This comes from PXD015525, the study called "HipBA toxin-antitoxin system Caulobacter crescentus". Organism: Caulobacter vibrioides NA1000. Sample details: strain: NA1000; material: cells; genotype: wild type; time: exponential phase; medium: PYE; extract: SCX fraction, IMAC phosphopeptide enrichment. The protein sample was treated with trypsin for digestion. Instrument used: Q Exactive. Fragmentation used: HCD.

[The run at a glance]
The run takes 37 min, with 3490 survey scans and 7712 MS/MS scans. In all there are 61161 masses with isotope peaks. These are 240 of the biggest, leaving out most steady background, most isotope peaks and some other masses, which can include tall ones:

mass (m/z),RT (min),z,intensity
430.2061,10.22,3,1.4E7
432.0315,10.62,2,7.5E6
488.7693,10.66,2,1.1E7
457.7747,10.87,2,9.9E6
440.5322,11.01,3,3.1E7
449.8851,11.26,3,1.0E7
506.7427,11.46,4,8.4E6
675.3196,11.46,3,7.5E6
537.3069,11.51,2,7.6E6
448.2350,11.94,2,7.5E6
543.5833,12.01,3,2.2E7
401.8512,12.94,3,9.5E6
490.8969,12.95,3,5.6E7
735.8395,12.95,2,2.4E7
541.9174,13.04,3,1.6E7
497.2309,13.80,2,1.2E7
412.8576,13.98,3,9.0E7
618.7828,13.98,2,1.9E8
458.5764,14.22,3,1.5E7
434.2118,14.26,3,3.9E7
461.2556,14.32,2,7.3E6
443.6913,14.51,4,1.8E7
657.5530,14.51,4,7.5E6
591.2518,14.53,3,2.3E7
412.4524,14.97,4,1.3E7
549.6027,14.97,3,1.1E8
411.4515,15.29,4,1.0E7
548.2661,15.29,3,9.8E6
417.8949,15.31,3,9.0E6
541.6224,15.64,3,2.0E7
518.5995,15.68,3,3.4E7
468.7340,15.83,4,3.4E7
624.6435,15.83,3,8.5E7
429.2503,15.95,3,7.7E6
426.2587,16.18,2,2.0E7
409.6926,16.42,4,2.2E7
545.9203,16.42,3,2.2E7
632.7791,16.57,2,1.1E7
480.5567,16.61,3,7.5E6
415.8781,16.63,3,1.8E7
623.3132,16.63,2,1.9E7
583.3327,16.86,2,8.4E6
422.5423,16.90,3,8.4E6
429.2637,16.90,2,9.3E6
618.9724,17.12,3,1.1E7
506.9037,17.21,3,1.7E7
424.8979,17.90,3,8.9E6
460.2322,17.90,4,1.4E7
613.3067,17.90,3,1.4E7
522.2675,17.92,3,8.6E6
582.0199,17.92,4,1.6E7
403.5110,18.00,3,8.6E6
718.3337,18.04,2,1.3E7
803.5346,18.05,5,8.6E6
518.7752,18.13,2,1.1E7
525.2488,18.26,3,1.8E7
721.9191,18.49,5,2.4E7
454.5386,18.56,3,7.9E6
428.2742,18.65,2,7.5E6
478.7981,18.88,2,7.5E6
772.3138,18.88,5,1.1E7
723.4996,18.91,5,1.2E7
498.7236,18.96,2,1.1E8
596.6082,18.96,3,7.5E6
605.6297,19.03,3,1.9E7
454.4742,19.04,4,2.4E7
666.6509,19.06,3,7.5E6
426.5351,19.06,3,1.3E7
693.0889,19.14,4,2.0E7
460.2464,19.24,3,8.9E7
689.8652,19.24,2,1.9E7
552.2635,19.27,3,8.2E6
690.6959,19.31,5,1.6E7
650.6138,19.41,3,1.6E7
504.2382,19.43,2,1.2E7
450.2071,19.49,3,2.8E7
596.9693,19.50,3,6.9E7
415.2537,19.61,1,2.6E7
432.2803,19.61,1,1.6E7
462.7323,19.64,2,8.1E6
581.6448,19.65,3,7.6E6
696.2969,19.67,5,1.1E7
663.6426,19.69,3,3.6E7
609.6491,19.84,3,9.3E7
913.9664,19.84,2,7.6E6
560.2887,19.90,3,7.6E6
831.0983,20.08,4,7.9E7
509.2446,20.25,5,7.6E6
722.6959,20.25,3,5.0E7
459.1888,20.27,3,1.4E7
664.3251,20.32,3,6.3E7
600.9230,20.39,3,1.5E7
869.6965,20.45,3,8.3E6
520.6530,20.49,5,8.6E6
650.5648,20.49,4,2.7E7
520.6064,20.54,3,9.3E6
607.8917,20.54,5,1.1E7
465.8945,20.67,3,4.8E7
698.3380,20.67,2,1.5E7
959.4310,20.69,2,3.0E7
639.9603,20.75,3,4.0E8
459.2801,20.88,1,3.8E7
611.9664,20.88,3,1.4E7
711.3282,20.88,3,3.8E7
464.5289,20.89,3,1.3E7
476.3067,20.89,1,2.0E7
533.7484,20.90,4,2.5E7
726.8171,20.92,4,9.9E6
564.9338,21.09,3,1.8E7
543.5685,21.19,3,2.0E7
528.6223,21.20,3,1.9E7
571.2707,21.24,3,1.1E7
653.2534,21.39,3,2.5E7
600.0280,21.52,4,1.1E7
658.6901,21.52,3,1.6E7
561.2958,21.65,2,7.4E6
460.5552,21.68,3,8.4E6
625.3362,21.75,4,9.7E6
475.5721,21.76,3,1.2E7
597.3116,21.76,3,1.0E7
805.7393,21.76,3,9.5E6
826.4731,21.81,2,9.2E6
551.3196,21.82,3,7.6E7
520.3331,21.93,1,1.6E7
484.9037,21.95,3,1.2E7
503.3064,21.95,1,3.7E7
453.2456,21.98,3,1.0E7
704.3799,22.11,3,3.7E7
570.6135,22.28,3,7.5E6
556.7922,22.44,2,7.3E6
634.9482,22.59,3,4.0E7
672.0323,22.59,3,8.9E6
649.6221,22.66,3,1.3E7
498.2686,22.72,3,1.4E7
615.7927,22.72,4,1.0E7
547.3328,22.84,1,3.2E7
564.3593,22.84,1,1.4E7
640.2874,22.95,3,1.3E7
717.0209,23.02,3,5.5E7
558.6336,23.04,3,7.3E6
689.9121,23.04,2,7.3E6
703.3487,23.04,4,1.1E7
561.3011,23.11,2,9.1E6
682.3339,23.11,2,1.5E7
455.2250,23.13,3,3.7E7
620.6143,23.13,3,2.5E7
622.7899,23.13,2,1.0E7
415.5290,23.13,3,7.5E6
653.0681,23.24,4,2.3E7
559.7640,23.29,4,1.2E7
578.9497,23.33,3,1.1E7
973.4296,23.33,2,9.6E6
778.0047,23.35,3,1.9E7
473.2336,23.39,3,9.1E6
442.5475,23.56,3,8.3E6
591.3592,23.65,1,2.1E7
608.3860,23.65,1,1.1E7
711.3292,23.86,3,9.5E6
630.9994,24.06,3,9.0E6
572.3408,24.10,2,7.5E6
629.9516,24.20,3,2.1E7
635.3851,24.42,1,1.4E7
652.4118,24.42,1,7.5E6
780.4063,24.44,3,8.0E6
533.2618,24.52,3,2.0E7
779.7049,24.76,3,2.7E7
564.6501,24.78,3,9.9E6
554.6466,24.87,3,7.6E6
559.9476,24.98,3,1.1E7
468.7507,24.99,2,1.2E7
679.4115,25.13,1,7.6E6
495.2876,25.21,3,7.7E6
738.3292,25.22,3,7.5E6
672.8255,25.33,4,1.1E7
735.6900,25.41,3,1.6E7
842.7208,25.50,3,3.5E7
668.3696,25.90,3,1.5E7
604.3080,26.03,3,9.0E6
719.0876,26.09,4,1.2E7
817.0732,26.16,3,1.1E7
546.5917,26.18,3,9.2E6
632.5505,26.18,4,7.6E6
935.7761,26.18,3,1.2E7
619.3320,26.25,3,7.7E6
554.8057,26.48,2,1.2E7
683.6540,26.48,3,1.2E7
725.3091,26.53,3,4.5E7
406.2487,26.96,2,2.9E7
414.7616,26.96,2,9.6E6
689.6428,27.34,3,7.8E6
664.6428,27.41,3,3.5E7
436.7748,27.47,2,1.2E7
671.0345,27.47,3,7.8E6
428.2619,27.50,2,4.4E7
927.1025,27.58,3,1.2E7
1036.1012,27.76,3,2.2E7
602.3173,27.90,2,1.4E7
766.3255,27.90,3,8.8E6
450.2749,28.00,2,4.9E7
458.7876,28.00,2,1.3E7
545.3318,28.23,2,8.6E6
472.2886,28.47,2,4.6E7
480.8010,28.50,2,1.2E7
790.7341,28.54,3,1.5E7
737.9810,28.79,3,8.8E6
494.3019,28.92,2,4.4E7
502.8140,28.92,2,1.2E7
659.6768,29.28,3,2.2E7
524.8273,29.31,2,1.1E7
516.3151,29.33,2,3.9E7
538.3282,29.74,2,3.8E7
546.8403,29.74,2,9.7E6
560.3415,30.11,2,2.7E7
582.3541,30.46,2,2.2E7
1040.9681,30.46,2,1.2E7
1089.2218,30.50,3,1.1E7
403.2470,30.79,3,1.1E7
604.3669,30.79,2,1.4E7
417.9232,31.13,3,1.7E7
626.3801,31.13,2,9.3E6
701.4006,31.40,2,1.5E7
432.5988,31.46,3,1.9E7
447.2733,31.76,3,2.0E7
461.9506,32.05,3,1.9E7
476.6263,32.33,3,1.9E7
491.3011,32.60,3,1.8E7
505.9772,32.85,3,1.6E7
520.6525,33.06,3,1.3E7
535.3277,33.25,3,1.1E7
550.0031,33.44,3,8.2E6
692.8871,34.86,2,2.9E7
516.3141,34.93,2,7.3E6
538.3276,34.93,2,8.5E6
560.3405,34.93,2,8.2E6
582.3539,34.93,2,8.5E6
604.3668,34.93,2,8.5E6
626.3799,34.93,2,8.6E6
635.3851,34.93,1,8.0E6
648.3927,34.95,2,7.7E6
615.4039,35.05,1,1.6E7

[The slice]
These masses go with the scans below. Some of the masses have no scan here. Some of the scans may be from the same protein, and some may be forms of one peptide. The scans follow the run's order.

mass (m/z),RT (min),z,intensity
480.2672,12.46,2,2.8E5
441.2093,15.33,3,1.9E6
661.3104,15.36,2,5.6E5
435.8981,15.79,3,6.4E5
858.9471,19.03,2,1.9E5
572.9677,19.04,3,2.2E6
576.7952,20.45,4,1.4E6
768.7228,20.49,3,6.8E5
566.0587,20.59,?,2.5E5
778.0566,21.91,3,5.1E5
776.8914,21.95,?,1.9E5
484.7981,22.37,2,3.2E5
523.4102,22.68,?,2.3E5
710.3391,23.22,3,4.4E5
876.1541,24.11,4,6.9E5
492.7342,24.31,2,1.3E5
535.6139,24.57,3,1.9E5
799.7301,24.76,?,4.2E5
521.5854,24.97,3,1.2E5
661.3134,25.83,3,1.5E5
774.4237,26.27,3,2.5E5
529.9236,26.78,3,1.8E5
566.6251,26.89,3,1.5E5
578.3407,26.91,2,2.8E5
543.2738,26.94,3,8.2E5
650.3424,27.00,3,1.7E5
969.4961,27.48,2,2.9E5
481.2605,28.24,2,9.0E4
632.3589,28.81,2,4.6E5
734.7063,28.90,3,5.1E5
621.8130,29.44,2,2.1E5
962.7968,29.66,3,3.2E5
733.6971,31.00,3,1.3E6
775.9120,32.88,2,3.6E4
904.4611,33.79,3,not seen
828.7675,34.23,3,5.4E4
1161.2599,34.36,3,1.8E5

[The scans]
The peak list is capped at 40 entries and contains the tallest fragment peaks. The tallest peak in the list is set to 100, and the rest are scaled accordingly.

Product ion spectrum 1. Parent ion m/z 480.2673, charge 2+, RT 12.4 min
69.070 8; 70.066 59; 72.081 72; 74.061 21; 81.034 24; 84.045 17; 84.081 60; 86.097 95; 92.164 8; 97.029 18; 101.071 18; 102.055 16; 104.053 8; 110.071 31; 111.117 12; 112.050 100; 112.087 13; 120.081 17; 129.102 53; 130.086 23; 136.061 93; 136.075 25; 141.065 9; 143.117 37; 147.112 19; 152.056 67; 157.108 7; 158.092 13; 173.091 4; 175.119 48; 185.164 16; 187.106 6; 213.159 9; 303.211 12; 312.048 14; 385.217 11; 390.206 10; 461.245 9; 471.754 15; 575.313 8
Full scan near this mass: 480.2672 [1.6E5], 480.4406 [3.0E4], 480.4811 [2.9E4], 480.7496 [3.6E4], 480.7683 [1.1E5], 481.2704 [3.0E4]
Candidate: RIDVETAR
How sure: medium, 75%
Fragment ions: 72.081 immonium V, 74.061 immonium T, 84.045 immonium E-H2O, 86.097 immonium L/I, 102.055 immonium E, 112.087 immonium R-NH3, 157.108 y1-H2O, 158.092 y1-NH3, 175.119 y1, 385.217 b3, 471.754 precursor-NH3++, 575.313 y5

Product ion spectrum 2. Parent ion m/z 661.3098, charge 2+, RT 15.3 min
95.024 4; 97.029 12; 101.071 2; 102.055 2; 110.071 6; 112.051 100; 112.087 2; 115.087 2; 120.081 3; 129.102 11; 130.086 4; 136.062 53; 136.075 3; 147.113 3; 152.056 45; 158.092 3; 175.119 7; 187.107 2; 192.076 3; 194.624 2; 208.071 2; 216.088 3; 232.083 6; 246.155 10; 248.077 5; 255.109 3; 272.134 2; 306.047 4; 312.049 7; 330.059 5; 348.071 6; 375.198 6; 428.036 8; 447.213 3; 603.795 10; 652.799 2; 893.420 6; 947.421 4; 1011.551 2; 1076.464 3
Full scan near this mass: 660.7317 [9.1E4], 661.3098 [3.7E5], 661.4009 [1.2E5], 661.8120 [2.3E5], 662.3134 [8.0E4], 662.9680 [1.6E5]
Candidate: DRVEAGGFDEAR
How sure: fairly high, 90%
Fragment ions: 102.055 immonium E, 112.087 immonium R-NH3, 120.081 immonium F, 158.092 y1-NH3, 175.119 y1, 246.155 y2, 255.109 b2-NH3, 272.134 b2, 375.198 y3, 603.795 y11++, 652.799 precursor-NH3++, 947.421 b9, 1076.464 b10

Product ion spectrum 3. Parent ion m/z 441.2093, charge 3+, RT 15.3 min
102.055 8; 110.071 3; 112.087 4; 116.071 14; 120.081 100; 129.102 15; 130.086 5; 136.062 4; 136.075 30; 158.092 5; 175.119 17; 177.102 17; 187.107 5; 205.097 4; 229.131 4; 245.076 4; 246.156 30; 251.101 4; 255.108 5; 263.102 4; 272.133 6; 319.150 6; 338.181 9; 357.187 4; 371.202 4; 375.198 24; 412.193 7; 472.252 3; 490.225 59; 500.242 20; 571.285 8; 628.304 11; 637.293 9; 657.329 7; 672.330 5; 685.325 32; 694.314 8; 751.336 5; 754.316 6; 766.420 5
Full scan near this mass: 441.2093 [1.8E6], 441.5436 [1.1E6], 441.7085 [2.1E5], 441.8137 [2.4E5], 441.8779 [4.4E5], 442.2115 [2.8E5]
Same neutral mass as scan 2, in a different charge state and at about the same time. Shared peaks include that scan's b2, y1, y2 and y3.
Candidate: DRVEAGGFDEAR
How sure: high, 99%
Fragment ions: 102.055 immonium E, 112.087 immonium R-NH3, 120.081 immonium F, 158.092 y1-NH3, 175.119 y1, 177.102 b3-H2O++, 205.097 internal-GF, 229.131 y2-NH3, 245.076 internal-DE, 246.156 y2, 255.108 b2-NH3, 263.102 internal-FD, 272.133 b2, 319.150 y5++, 357.187 y3-H2O, 371.202 b3, 375.198 y3, 472.252 a4, 490.225 y4, 500.242 b4, 571.285 b5, 628.304 b6, 637.293 y5, 657.329 a7, 685.325 b7, 694.314 y6, 751.336 y7

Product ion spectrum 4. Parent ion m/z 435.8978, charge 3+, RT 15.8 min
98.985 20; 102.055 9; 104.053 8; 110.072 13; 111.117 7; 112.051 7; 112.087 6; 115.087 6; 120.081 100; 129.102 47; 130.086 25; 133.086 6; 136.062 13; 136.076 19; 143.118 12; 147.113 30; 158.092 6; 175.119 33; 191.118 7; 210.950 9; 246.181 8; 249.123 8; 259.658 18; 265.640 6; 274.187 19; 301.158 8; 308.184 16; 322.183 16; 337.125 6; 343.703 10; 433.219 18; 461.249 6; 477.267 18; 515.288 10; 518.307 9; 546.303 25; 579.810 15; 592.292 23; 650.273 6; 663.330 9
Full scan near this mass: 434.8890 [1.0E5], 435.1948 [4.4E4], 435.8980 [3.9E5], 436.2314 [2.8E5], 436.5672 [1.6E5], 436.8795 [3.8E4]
Candidate: FERLPADGSSVK
How sure: high, 99%
Fragment ions: 102.055 immonium E, 112.087 immonium R-NH3, 120.081 immonium F, 129.102 y1-H2O, 130.086 y1-NH3, 147.113 y1, 246.181 y2, 249.123 a2, 322.183 b5++, 433.219 b3, 477.267 y5, 515.288 y10++, 518.307 a4, 546.303 b4, 579.810 y11++, 592.292 y6, 663.330 y7

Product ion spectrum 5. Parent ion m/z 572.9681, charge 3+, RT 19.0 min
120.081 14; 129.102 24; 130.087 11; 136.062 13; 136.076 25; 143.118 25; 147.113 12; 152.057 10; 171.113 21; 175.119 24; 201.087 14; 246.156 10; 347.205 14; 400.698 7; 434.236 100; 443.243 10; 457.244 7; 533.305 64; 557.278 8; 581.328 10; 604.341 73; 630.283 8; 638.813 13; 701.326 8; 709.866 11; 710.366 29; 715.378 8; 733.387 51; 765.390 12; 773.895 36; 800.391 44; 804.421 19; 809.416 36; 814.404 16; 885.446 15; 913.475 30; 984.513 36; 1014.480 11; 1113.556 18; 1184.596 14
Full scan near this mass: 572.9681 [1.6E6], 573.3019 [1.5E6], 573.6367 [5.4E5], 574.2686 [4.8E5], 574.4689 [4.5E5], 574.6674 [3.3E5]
Candidate: VAQTREDLAEAVSTAR
How sure: high, 99%
Fragment ions: 143.118 a2, 171.113 b2, 175.119 y1, 201.087 internal-AE, 246.156 y2, 347.205 y3, 400.698 b7++, 434.236 y4, 457.244 b8++, 533.305 y5, 557.278 b10++, 604.341 y6, 709.866 y13++, 715.378 y7-H2O, 733.387 y7, 765.390 y14-NH3++, 773.895 y14++, 800.391 b7, 804.421 y8, 809.416 y15++, 913.475 b8, 984.513 b9, 1113.556 b10, 1184.596 b11

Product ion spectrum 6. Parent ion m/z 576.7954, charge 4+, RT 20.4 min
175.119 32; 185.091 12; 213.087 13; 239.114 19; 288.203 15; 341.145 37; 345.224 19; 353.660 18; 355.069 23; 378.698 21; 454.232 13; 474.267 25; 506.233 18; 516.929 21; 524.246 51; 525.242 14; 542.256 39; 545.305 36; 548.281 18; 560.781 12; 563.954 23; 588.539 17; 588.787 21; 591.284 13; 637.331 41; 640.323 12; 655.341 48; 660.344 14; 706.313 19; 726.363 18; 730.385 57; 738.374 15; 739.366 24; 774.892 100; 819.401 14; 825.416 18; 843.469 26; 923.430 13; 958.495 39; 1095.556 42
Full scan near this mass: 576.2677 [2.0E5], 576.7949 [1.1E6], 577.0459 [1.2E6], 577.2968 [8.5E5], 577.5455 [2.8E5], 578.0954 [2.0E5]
Candidate: HTTTTLTPDQIHDIGQAEVAR
How sure: high, 99%
Fragment ions: 175.119 y1, 185.091 internal-PD-CO, 213.087 internal-PD, 239.114 b2, 341.145 internal-PDQ, 345.224 y3, 378.698 b7++, 454.232 internal-PDQI, 474.267 y4, 516.929 y14+++, 524.246 b5-H2O, 542.256 b5, 545.305 y5, 548.281 y10++, 637.331 b6-H2O, 655.341 b6, 660.344 y12-NH3++, 706.313 internal-PDQIHD, 726.363 y13++, 730.385 y7, 738.374 b7-H2O, 774.892 y14++, 825.416 y15++, 843.469 y8, 958.495 y9, 1095.556 y10

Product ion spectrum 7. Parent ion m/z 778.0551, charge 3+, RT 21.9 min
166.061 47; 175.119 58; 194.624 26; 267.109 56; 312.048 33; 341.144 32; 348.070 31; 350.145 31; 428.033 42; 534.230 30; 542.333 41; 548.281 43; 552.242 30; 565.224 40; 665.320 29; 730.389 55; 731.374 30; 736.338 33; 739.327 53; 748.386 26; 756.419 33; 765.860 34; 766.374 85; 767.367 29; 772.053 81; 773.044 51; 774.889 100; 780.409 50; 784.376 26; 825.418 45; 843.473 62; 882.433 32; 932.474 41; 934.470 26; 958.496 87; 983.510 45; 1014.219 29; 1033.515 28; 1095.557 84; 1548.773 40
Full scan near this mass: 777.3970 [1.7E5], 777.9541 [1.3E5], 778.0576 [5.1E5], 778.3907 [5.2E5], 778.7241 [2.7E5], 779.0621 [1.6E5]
Against scan 6, this peptide measures about 27.99 Da heavier. Shared peaks include that scan's y1, y7, y8, y9, y10, y10++, y14++ and y15++. Moved by the same mass: scan 6's b2 to 267.109.
Candidate: (fo)-HTTTTLTPDQIHDIGQAEVAR
How sure: fairly high, 85%
Fragment ions: 166.061 b1, 175.119 y1, 267.109 b2, 341.144 internal-PDQ, 350.145 b3-H2O, 548.281 y10++, 552.242 b5-H2O, 665.320 b6-H2O, 730.389 y7, 736.338 b13-H2O++, 766.374 b7-H2O, 772.053 precursor-H2O+++, 774.889 y14++, 784.376 b7, 825.418 y15++, 843.473 y8, 932.474 y17++, 958.496 y9, 1033.515 y19++, 1095.557 y10, 1548.773 y14

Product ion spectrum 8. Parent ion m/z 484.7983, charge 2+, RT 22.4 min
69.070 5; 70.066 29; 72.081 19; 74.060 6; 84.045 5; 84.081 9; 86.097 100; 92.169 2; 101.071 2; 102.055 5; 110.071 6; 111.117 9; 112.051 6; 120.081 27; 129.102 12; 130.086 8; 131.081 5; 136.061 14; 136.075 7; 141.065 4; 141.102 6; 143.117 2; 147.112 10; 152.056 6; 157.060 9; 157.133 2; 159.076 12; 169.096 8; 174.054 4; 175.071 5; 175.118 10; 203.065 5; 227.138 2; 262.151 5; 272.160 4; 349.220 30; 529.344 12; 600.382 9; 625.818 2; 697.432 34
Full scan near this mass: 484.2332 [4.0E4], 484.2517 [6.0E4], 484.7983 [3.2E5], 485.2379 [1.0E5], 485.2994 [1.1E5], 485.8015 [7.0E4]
Candidate: SAIPAGLAIR
How sure: high, 99%
Fragment ions: 70.066 immonium P, 86.097 immonium L/I, 131.081 a2, 141.065 b2-H2O, 141.102 internal-PA-CO, 159.076 b2, 169.096 internal-PA, 175.118 y1, 272.160 b3, 349.220 y7++, 529.344 y5, 600.382 y6, 697.432 y7

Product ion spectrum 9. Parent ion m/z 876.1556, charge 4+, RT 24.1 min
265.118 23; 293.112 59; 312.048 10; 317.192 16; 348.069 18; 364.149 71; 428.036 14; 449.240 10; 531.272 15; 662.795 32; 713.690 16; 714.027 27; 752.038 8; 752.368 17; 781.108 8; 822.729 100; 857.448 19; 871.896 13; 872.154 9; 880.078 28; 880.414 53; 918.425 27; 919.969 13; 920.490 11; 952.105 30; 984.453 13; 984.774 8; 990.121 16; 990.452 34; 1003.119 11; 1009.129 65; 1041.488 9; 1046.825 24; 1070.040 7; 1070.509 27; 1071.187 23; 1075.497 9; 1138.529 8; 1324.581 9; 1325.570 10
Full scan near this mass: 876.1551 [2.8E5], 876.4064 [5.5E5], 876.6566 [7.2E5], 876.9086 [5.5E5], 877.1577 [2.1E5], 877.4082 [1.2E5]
Candidate: YEALGNTDGDPDDAGGDSARWRLPDVSPAADAAR
How sure: fairly high, 90%
Fragment ions: 265.118 a2, 293.112 b2, 317.192 y3, 364.149 b3, 713.690 y21+++, 714.027 y21+++ 13C, 752.038 y22+++, 752.368 y22+++ 13C, 822.729 y24+++, 857.448 y9, 871.896 precursor-NH3++++, 872.154 precursor-NH3++++ 13C, 880.078 y26+++, 880.414 y26+++ 13C, 918.425 y27+++, 919.969 y17++, 952.105 y28+++, 990.121 y29+++, 990.452 y29+++ 13C, 1009.129 y30+++, 1046.825 y31+++, 1070.040 y21++, 1070.509 y32+++

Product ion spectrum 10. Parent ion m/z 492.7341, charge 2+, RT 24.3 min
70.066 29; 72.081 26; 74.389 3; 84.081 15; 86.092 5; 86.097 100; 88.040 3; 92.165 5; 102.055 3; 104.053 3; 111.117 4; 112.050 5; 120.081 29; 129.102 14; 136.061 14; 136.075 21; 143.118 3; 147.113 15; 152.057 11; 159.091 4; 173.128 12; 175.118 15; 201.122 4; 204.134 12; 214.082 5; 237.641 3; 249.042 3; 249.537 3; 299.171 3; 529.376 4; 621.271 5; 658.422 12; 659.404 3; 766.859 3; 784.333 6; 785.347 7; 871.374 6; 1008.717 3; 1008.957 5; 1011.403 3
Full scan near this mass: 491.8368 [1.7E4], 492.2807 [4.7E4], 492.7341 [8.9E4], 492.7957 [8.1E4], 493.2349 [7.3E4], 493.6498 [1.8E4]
Candidate: LSYEMWR
How sure: fairly high, 95%
Fragment ions: 86.097 immonium L/I, 102.055 immonium E, 104.053 immonium M, 136.075 immonium Y, 159.091 immonium W, 173.128 a2, 175.118 y1, 201.122 b2, 784.333 y5, 871.374 y6

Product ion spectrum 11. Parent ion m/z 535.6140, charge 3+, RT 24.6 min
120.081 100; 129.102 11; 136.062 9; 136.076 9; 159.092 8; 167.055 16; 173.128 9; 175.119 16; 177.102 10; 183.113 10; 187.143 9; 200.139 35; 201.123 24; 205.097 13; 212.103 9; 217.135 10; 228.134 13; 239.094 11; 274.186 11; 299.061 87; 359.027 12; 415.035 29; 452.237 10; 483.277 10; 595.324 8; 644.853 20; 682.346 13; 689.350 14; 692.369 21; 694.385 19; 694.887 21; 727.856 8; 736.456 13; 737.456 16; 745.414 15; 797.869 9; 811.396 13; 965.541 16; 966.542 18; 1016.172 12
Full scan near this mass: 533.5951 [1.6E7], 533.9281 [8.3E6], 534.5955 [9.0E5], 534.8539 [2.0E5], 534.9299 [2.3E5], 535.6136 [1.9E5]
Candidate: NLGPADLLEYDRTK
How sure: low, 60%
Fragment ions: 129.102 y1-H2O, 136.076 immonium Y, 200.139 a2, 228.134 b2, 682.346 y5, 689.350 y12++, 811.396 y6

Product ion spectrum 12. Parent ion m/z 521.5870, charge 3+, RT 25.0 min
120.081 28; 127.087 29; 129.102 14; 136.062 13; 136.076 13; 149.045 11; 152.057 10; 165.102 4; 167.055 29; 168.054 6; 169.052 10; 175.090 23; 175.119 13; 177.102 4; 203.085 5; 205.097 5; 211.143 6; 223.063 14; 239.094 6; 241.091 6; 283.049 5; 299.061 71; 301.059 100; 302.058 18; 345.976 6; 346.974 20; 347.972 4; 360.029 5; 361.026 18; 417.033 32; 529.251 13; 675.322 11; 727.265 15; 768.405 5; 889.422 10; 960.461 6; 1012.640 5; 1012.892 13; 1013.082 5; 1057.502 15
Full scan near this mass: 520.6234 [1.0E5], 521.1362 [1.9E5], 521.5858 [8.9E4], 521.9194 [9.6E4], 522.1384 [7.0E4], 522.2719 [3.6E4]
Candidate: AMGFVPADVTDFHR
How sure: fairly high, 90%
Fragment ions: 120.081 immonium F, 175.090 a2, 175.119 y1, 203.085 b2, 529.251 y9++, 675.322 y5, 889.422 y7, 960.461 y8, 1057.502 y9

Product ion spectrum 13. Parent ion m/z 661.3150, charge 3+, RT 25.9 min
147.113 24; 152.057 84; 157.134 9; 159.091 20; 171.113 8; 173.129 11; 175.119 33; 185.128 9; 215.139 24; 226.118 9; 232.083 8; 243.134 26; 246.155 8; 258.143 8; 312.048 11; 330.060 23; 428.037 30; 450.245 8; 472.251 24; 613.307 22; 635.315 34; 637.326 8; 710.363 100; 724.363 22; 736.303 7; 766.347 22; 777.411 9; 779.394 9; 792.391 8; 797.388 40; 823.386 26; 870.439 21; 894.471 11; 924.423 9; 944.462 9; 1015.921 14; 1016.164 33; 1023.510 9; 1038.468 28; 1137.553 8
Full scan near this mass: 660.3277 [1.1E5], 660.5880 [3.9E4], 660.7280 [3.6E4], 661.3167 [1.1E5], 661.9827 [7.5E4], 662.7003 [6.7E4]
Candidate: RSLDYMGTNFSPYQFR
How sure: high, 99%
Fragment ions: 175.119 y1, 450.245 y3, 472.251 b4, 613.307 y4, 635.315 b5, 710.363 y5, 766.347 b6, 797.388 y6, 823.386 b7, 924.423 b8, 944.462 y7, 1038.468 b9

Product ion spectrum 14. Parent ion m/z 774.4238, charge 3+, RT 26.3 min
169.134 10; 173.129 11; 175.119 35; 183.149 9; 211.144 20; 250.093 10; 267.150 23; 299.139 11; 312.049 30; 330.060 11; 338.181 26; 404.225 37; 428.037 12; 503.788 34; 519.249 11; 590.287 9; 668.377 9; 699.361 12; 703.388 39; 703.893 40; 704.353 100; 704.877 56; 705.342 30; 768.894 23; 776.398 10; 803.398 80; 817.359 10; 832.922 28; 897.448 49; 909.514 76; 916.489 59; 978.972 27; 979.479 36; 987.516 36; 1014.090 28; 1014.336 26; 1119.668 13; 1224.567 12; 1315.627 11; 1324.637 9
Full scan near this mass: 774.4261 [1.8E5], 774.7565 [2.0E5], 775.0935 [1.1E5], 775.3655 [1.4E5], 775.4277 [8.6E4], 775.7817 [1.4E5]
Candidate: GGDVIRTPLPLSQAIVNADGTAR
How sure: fairly high, 90%
Fragment ions: 175.119 y1, 404.225 y4, 503.788 b10++, 519.249 y5, 590.287 y6, 703.388 b14++, 703.893 b14++ 13C, 803.398 y8, 909.514 b9, 916.489 y9, 987.516 y10, 1119.668 b11

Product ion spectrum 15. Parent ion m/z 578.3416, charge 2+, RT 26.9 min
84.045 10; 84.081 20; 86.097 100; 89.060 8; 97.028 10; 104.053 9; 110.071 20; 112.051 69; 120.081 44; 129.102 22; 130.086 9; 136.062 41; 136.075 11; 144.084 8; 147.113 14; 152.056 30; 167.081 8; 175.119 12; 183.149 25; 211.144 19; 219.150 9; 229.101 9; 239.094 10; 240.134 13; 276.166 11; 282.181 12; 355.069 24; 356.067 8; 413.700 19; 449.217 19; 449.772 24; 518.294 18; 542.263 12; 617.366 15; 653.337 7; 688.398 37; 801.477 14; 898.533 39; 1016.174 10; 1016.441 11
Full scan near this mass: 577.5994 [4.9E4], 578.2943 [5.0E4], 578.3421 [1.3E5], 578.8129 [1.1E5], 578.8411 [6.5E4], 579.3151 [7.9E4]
Candidate: GSLPLAVLETR
How sure: high, 99%
Fragment ions: 84.045 immonium E-H2O, 86.097 immonium L/I, 175.119 y1, 240.134 b3-H2O, 276.166 y2, 282.181 internal-PLA, 449.772 y8++, 518.294 y4, 617.366 y5, 688.398 y6, 801.477 y7, 898.533 y8

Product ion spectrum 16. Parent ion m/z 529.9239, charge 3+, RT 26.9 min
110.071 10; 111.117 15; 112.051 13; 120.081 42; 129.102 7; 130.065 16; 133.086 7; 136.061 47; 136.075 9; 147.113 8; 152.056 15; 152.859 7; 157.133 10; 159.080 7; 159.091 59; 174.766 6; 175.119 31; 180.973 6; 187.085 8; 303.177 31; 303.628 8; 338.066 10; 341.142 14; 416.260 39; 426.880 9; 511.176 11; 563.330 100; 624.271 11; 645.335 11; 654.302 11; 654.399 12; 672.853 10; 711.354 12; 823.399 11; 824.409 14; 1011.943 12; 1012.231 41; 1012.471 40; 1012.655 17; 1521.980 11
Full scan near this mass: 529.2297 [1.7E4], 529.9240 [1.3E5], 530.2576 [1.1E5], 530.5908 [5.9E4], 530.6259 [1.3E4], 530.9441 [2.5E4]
Candidate: DEHELQSWFIQR
How sure: high, 99%
Fragment ions: 110.071 immonium H, 120.081 immonium F, 159.091 immonium W, 175.119 y1, 303.177 y2, 303.628 b5-H2O++, 416.260 y3, 511.176 b4, 563.330 y4

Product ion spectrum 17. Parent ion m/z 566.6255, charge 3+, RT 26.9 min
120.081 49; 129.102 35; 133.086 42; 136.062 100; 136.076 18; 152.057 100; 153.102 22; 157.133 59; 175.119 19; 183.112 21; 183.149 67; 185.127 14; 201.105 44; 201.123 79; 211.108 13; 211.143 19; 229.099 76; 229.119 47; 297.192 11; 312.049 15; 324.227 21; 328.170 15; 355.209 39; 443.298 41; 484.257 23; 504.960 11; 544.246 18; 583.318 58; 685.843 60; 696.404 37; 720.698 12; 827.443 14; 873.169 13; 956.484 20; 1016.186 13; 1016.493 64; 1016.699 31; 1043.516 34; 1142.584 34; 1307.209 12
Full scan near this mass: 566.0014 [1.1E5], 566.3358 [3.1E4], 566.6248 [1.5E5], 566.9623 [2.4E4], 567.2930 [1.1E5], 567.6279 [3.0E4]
Candidate: EVVPMVSEMIVEHAK
How sure: high, 99%
Fragment ions: 129.102 y1-H2O, 201.123 a2, 211.108 b2-H2O, 229.119 b2, 328.170 internal-VPM, 355.209 y3, 484.257 y4, 544.246 internal-PMVSE, 583.318 y5, 685.843 y12++, 696.404 y6, 827.443 y7, 956.484 y8, 1043.516 y9, 1142.584 y10

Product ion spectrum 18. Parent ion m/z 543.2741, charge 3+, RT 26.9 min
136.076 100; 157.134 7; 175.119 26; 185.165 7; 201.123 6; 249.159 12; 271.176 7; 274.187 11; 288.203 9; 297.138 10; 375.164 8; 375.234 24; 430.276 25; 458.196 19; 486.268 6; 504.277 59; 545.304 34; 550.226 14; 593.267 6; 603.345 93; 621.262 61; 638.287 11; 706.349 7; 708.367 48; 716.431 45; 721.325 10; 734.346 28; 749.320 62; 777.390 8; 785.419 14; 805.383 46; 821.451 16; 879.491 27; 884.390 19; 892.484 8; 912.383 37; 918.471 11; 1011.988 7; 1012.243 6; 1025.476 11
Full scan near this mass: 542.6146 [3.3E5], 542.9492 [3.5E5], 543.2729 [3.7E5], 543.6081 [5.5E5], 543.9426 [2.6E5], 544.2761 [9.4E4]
Candidate: DRDAYQYLVESIR
How sure: high, 99%
Fragment ions: 136.076 immonium Y, 175.119 y1, 201.123 internal-SI, 271.176 y2-NH3, 288.203 y2, 375.164 b6++, 375.234 y3, 458.196 b4, 486.268 y4-H2O, 504.277 y4, 593.267 a5, 603.345 y5, 621.262 b5, 716.431 y6, 721.325 a6, 749.320 b6, 879.491 y7, 884.390 a7, 912.383 b7, 1025.476 b8

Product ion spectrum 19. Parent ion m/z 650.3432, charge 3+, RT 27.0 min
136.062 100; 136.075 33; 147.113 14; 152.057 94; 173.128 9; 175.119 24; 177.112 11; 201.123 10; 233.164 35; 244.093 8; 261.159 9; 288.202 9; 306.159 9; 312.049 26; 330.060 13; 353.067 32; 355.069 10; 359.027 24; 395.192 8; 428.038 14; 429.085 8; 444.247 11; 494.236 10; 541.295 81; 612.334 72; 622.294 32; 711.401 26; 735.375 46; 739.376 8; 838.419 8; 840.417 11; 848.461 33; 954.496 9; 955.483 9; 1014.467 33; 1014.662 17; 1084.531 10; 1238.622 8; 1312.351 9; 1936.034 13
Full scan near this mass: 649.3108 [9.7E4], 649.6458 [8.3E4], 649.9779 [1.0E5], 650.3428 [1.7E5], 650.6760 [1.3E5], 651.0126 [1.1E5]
Candidate: DQHLQILFDQVAPPEAK
How sure: high, 99%
Fragment ions: 147.113 y1, 201.123 y2-NH3, 244.093 b2, 395.192 internal-APPE, 444.247 y4, 494.236 b4, 541.295 y5, 612.334 y6, 622.294 b5, 711.401 y7, 735.375 b6, 848.461 b7, 954.496 y9, 1084.531 y10-NH3, 1238.622 b10

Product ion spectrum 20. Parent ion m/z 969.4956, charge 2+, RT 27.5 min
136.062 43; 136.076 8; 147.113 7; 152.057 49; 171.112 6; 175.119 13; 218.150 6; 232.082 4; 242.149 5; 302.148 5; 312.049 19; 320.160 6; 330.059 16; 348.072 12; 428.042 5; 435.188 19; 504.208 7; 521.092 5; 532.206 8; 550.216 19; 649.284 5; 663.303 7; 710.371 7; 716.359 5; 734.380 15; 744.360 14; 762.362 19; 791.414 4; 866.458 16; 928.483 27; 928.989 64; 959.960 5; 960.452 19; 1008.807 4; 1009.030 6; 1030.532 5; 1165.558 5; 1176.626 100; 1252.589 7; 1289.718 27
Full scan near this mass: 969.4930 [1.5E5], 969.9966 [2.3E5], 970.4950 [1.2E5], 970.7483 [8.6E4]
Candidate: no confident match

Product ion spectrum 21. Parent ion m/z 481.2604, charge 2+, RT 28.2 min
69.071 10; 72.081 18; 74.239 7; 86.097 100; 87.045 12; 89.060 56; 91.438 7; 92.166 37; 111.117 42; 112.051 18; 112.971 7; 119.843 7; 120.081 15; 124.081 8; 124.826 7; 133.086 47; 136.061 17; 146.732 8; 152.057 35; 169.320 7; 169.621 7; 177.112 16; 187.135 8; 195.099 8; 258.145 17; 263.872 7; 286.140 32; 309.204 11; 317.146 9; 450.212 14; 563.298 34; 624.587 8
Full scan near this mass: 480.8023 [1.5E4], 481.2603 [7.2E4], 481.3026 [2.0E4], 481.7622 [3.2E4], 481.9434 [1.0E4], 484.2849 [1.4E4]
Candidate: ADVLLAM(ox)GR
How sure: low, 60%
Fragment ions: 72.081 immonium V, 86.097 immonium L/I, 258.145 a3, 286.140 b3, 450.212 y4, 563.298 y5

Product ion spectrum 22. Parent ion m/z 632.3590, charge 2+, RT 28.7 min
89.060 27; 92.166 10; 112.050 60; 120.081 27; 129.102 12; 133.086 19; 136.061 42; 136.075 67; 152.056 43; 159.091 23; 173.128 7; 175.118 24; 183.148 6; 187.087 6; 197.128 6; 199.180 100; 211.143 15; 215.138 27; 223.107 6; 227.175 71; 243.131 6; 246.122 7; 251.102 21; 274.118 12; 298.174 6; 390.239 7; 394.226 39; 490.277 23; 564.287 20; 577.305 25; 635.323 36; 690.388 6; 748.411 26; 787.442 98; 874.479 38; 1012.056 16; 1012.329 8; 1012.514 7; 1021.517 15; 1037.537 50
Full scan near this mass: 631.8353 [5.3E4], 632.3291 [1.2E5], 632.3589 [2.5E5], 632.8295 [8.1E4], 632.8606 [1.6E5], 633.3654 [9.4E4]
Candidate: LLYSPLSPFAR
How sure: high, 99%
Fragment ions: 120.081 immonium F, 136.075 immonium Y, 175.118 y1, 183.148 internal-PL-CO, 199.180 a2, 211.143 internal-PL, 223.107 internal-YS-CO, 227.175 b2, 251.102 internal-YS, 298.174 internal-SPL, 390.239 b3, 394.226 y7++, 490.277 y4, 577.305 y5, 690.388 y6, 787.442 y7, 874.479 y8, 1037.537 y9

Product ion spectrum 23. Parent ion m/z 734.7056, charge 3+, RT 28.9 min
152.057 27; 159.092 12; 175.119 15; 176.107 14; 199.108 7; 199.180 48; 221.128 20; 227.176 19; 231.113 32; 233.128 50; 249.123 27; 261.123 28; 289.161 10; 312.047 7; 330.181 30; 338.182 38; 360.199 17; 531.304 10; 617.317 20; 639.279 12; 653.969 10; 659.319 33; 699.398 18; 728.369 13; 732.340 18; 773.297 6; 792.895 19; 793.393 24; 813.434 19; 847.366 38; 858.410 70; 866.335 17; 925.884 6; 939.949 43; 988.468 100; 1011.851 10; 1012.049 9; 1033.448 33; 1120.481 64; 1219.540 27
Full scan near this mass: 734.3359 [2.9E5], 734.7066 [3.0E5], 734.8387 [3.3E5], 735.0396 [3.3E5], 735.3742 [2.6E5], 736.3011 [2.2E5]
Candidate: LLPYMELEREDNPALGWR
How sure: high, 99%
Fragment ions: 159.092 immonium W, 175.119 y1, 199.180 a2, 227.176 b2, 531.304 y4, 659.319 y16+++, 699.398 y6, 728.369 y12++, 792.895 y13++, 793.393 y13++ 13C, 813.434 y7, 858.410 y14++, 939.949 y15++, 988.468 y16++
Likely co-fragmented peptide: FTVSWDDAWAGGR [z=2] - 249.123 b2, 289.161 y3, 360.199 y4, 617.317 y6, 732.340 y7, 847.366 y8, 1033.448 y9, 1120.481 y10, 1219.540 y11

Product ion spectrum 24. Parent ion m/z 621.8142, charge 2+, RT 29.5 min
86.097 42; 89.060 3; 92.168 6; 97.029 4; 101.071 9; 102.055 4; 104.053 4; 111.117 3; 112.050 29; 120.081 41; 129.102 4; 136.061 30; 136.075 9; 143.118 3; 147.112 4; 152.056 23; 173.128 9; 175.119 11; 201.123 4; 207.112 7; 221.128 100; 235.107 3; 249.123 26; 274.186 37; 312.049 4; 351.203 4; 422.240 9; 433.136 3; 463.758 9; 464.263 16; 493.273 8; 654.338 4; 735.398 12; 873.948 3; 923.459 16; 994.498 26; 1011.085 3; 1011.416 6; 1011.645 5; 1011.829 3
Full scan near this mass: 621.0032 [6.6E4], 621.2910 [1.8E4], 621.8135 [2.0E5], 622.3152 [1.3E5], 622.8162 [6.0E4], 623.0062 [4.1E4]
Candidate: TFAGMIEAAGFK
How sure: high, 99%
Fragment ions: 86.097 immonium L/I, 102.055 immonium E, 104.053 immonium M, 120.081 immonium F, 129.102 y1-H2O, 147.112 y1, 221.128 a2, 249.123 b2, 351.203 y3, 422.240 y4, 493.273 y5, 735.398 y7, 923.459 y9, 994.498 y10

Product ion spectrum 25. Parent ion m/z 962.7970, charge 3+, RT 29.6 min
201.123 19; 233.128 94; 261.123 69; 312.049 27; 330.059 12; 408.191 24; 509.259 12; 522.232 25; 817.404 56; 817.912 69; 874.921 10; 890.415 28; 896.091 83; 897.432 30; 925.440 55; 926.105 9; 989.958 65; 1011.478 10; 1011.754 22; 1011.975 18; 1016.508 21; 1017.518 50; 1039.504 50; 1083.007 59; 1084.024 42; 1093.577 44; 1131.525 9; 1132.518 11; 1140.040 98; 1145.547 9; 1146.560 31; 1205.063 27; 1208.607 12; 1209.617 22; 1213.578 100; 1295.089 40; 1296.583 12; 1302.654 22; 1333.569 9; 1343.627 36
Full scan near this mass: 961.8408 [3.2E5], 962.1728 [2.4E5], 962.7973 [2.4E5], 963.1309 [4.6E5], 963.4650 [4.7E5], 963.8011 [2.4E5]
Candidate: LSPYFNSVETDGRPDDFGQTLAMIGR
How sure: fairly high, 90%
Fragment ions: 201.123 b2, 233.128 internal-PY-CO, 261.123 internal-PY, 408.191 internal-PYF, 522.232 internal-PYFN, 817.404 y15++, 817.912 y15++ 13C, 874.921 y16++, 896.091 y24+++, 925.440 y17++, 989.958 y18++, 1039.504 y19++, 1083.007 y20++, 1093.577 y10, 1131.525 y21-NH3++, 1140.040 y21++, 1205.063 y22-NH3++, 1208.607 y11, 1213.578 y22++, 1295.089 y23++, 1343.627 y24++

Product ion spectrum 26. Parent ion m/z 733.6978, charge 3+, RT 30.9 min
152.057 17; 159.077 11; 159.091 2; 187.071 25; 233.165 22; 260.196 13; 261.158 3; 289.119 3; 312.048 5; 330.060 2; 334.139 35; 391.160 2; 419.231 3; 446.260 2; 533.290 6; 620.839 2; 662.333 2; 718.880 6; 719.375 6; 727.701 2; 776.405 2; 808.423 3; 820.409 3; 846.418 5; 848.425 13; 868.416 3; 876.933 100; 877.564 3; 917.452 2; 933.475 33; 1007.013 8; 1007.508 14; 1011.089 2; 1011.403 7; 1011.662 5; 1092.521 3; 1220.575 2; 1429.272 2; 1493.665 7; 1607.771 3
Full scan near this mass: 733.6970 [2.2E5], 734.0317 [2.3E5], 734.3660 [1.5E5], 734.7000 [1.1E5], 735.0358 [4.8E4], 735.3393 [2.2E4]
Candidate: GEFIGGSDIVREMFQSGELK
How sure: high, 99%
Fragment ions: 159.077 a2, 187.071 b2, 233.165 internal-FI-CO, 260.196 y2, 261.158 internal-FI, 334.139 b3, 446.260 y4, 533.290 y5, 662.333 y11++, 718.880 y12++, 719.375 y12++ 13C, 727.701 precursor-H2O+++, 808.423 y7, 848.425 y15++, 868.416 b16-H2O++, 876.933 y16++, 933.475 y17++, 1007.013 y18++, 1007.508 y18++ 13C

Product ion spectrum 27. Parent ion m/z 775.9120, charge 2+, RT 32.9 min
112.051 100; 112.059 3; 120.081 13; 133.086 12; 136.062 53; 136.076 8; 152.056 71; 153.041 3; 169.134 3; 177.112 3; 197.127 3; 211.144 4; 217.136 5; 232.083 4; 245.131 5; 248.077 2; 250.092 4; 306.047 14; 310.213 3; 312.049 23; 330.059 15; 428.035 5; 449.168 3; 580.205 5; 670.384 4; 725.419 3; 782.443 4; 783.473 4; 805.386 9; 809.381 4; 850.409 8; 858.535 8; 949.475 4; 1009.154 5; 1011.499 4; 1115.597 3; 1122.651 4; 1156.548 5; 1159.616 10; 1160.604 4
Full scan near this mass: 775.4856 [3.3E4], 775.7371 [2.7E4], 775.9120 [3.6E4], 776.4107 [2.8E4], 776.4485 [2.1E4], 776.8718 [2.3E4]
Candidate: IMFPLVANVDEFR
How sure: fairly high, 90%
Fragment ions: 120.081 immonium F, 217.136 a2, 245.131 b2, 850.409 y7, 949.475 y8, 1159.616 y10

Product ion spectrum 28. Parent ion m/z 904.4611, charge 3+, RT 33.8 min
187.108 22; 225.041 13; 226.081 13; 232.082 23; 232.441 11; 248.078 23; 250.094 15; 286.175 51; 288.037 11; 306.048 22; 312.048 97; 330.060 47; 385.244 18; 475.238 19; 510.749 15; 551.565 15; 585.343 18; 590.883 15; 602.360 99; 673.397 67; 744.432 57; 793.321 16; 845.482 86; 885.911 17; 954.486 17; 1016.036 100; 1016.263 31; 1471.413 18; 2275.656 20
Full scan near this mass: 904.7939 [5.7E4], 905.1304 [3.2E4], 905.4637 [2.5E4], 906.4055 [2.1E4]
Candidate: SVVVDPAQSSAWYFDTLTAAGATVVR
How sure: fairly high, 90%
Fragment ions: 187.108 b2, 286.175 b3, 385.244 b4, 602.360 y6, 673.397 y7, 744.432 y8, 845.482 y9

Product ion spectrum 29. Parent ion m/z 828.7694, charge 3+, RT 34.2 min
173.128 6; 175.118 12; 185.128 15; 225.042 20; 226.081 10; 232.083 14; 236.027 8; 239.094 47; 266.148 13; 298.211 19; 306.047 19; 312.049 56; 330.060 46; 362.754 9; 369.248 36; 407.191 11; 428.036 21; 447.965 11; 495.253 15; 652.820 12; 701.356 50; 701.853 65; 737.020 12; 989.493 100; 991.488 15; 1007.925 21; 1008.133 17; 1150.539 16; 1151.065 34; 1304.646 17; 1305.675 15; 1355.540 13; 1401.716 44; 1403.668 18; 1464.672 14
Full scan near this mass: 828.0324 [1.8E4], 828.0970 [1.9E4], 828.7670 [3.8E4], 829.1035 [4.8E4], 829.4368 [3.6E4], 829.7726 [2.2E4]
Candidate: ALLALAETWNPPAFPLSGEEVMK
How sure: fairly high, 90%
Fragment ions: 185.128 b2, 266.148 internal-PPA, 298.211 b3, 369.248 b4, 495.253 y9++, 652.820 y12++, 701.356 y13++, 701.853 y13++ 13C, 989.493 y9, 1304.646 y12, 1401.716 y13

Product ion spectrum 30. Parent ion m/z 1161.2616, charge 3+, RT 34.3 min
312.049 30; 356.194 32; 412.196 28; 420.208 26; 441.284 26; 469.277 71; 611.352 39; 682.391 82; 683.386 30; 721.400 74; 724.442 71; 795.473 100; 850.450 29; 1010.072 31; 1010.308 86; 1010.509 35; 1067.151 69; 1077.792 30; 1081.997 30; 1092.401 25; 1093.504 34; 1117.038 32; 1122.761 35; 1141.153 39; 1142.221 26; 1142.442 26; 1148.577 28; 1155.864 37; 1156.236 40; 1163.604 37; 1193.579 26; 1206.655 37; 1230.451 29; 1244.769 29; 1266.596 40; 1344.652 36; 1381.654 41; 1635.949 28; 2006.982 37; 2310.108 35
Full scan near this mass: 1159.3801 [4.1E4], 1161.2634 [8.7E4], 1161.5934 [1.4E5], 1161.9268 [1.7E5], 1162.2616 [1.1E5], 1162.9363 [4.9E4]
Candidate: IAQGVIAAAPQWPLVEVEDLDATERGAGGFGSTGV
How sure: low, 60%
Fragment ions: 356.194 internal-AQGV, 412.196 internal-PQW, 420.208 y5, 441.284 a5, 469.277 b5, 721.400 internal-PQWPLV, 724.442 b8, 795.473 b9, 1206.655 b12, 1266.596 y14, 1381.654 y15

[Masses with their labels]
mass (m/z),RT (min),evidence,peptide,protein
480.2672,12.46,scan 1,RIDVETAR (uncertain),"coaBC, if the peptide is right"
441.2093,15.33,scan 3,DRVEAGGFDEAR,Conserved hypothetical cytosolic protein (A0A0H3C8N6)
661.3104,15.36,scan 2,DRVEAGGFDEAR,Conserved hypothetical cytosolic protein (A0A0H3C8N6)
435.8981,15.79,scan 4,FERLPADGSSVK,Threonine synthase (A0A0H3CCG0)
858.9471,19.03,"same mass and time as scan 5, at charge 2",VAQTREDLAEAVSTAR,Biotin carboxylase (A0A0H3CAS3)
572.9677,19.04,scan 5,VAQTREDLAEAVSTAR,Biotin carboxylase (A0A0H3CAS3)
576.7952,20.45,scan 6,HTTTTLTPDQIHDIGQAEVAR,Conserved hypothetical cytosolic protein (A0A0H3C8N6)
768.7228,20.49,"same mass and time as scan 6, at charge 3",HTTTTLTPDQIHDIGQAEVAR,Conserved hypothetical cytosolic protein (A0A0H3C8N6)
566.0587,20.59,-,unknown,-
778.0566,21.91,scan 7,(fo)-HTTTTLTPDQIHDIGQAEVAR,Conserved hypothetical cytosolic protein (A0A0H3C8N6)
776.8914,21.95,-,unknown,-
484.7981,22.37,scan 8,SAIPAGLAIR,dut
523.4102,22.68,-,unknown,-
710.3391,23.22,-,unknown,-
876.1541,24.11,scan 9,YEALGNTDGDPDDAGGDSARWRLPDVSPAADAAR,Conserved hypothetical cytosolic protein (A0A0H3C8N6)
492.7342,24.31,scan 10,LSYEMWR,Conserved hypothetical cytosolic protein (A0A0H3C8N6)
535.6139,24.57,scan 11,NLGPADLLEYDRTK (uncertain),"ptsP, if the peptide is right"
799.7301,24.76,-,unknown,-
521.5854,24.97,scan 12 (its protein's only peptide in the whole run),AMGFVPADVTDFHR,FkbM methyltransferase family protein (A0A0H3C7G3) (rests on one peptide)
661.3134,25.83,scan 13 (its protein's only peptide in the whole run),RSLDYMGTNFSPYQFR,Aminopeptidase N (A0A0H3CCT8) (rests on one peptide)
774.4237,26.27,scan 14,GGDVIRTPLPLSQAIVNADGTAR,Xaa-pro aminopeptidase (A0A0H3C8H0)
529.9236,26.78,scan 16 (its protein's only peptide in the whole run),DEHELQSWFIQR,beta-N-acetylhexosaminidase (A0A0H3C3S4) (rests on one peptide)
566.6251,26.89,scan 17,EVVPMVSEMIVEHAK,3-oxoacyl-(Acyl-carrier-protein) synthase III (A0A0H3C9K7)
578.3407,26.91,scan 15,GSLPLAVLETR,Conserved hypothetical cytosolic protein (A0A0H3C8N6)
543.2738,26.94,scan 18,DRDAYQYLVESIR,ubiE
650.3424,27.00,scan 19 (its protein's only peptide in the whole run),DQHLQILFDQVAPPEAK,Uncharacterized protein (A0A0H3C776) (rests on one peptide)
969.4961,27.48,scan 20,unknown,-
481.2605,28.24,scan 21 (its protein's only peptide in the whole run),ADVLLAM(ox)GR (uncertain),"Tetratricopeptide repeat protein (A0A290MUZ7), if the peptide is right (rests on one peptide)"
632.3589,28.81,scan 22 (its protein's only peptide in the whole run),LLYSPLSPFAR,Glutathione S-transferase (A0A0H3C3W1) (rests on one peptide)
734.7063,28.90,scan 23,LLPYMELEREDNPALGWR,ptsP
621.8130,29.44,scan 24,TFAGMIEAAGFK,ubiE
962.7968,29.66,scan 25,LSPYFNSVETDGRPDDFGQTLAMIGR,ADP-heptose--LPS heptosyltransferase (A0A0H3C7B3)
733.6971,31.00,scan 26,GEFIGGSDIVREMFQSGELK,Glutaredoxin (A0A0H3CA63)
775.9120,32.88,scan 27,IMFPLVANVDEFR,ptsP
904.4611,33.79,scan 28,SVVVDPAQSSAWYFDTLTAAGATVVR,Xaa-pro aminopeptidase (A0A0H3C8H0)
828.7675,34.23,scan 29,ALLALAETWNPPAFPLSGEEVMK,Poly(A) polymerase/tRNA-nucleotidyltransferase (A0A0H3C6S6)
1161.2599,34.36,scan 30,IAQGVIAAAPQWPLVEVEDLDATERGAGGFGSTGV (uncertain),"dut, if the peptide is right"

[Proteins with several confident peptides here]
- Scans 2, 3, 6, 7, 9, 10 and 15: 5 peptides of Conserved hypothetical cytosolic protein (CCNA_01109, A0A0H3C8N6). These scans cover residues 39-72, 108-119, 276-296, 473-479 and 566-576 of its 596 residues.
- Scans 14 and 28: 2 peptides of Xaa-pro aminopeptidase (CCNA_01593, A0A0H3C8H0). These scans cover residues 214-236 and 275-300 of its 603 residues.
- Scans 18 and 24: 2 peptides of Ubiquinone/menaquinone biosynthesis C-methyltransferase UbiE (ubiE, B8GVY5). These scans cover residues 202-214 and 221-232 of its 252 residues.
- Scans 23 and 27: 2 peptides of phosphoenolpyruvate--protein phosphotransferase (ptsP, A0A0H3C823). These scans cover residues 520-537 and 567-579 of its 754 residues. Scan 11 may belong here too.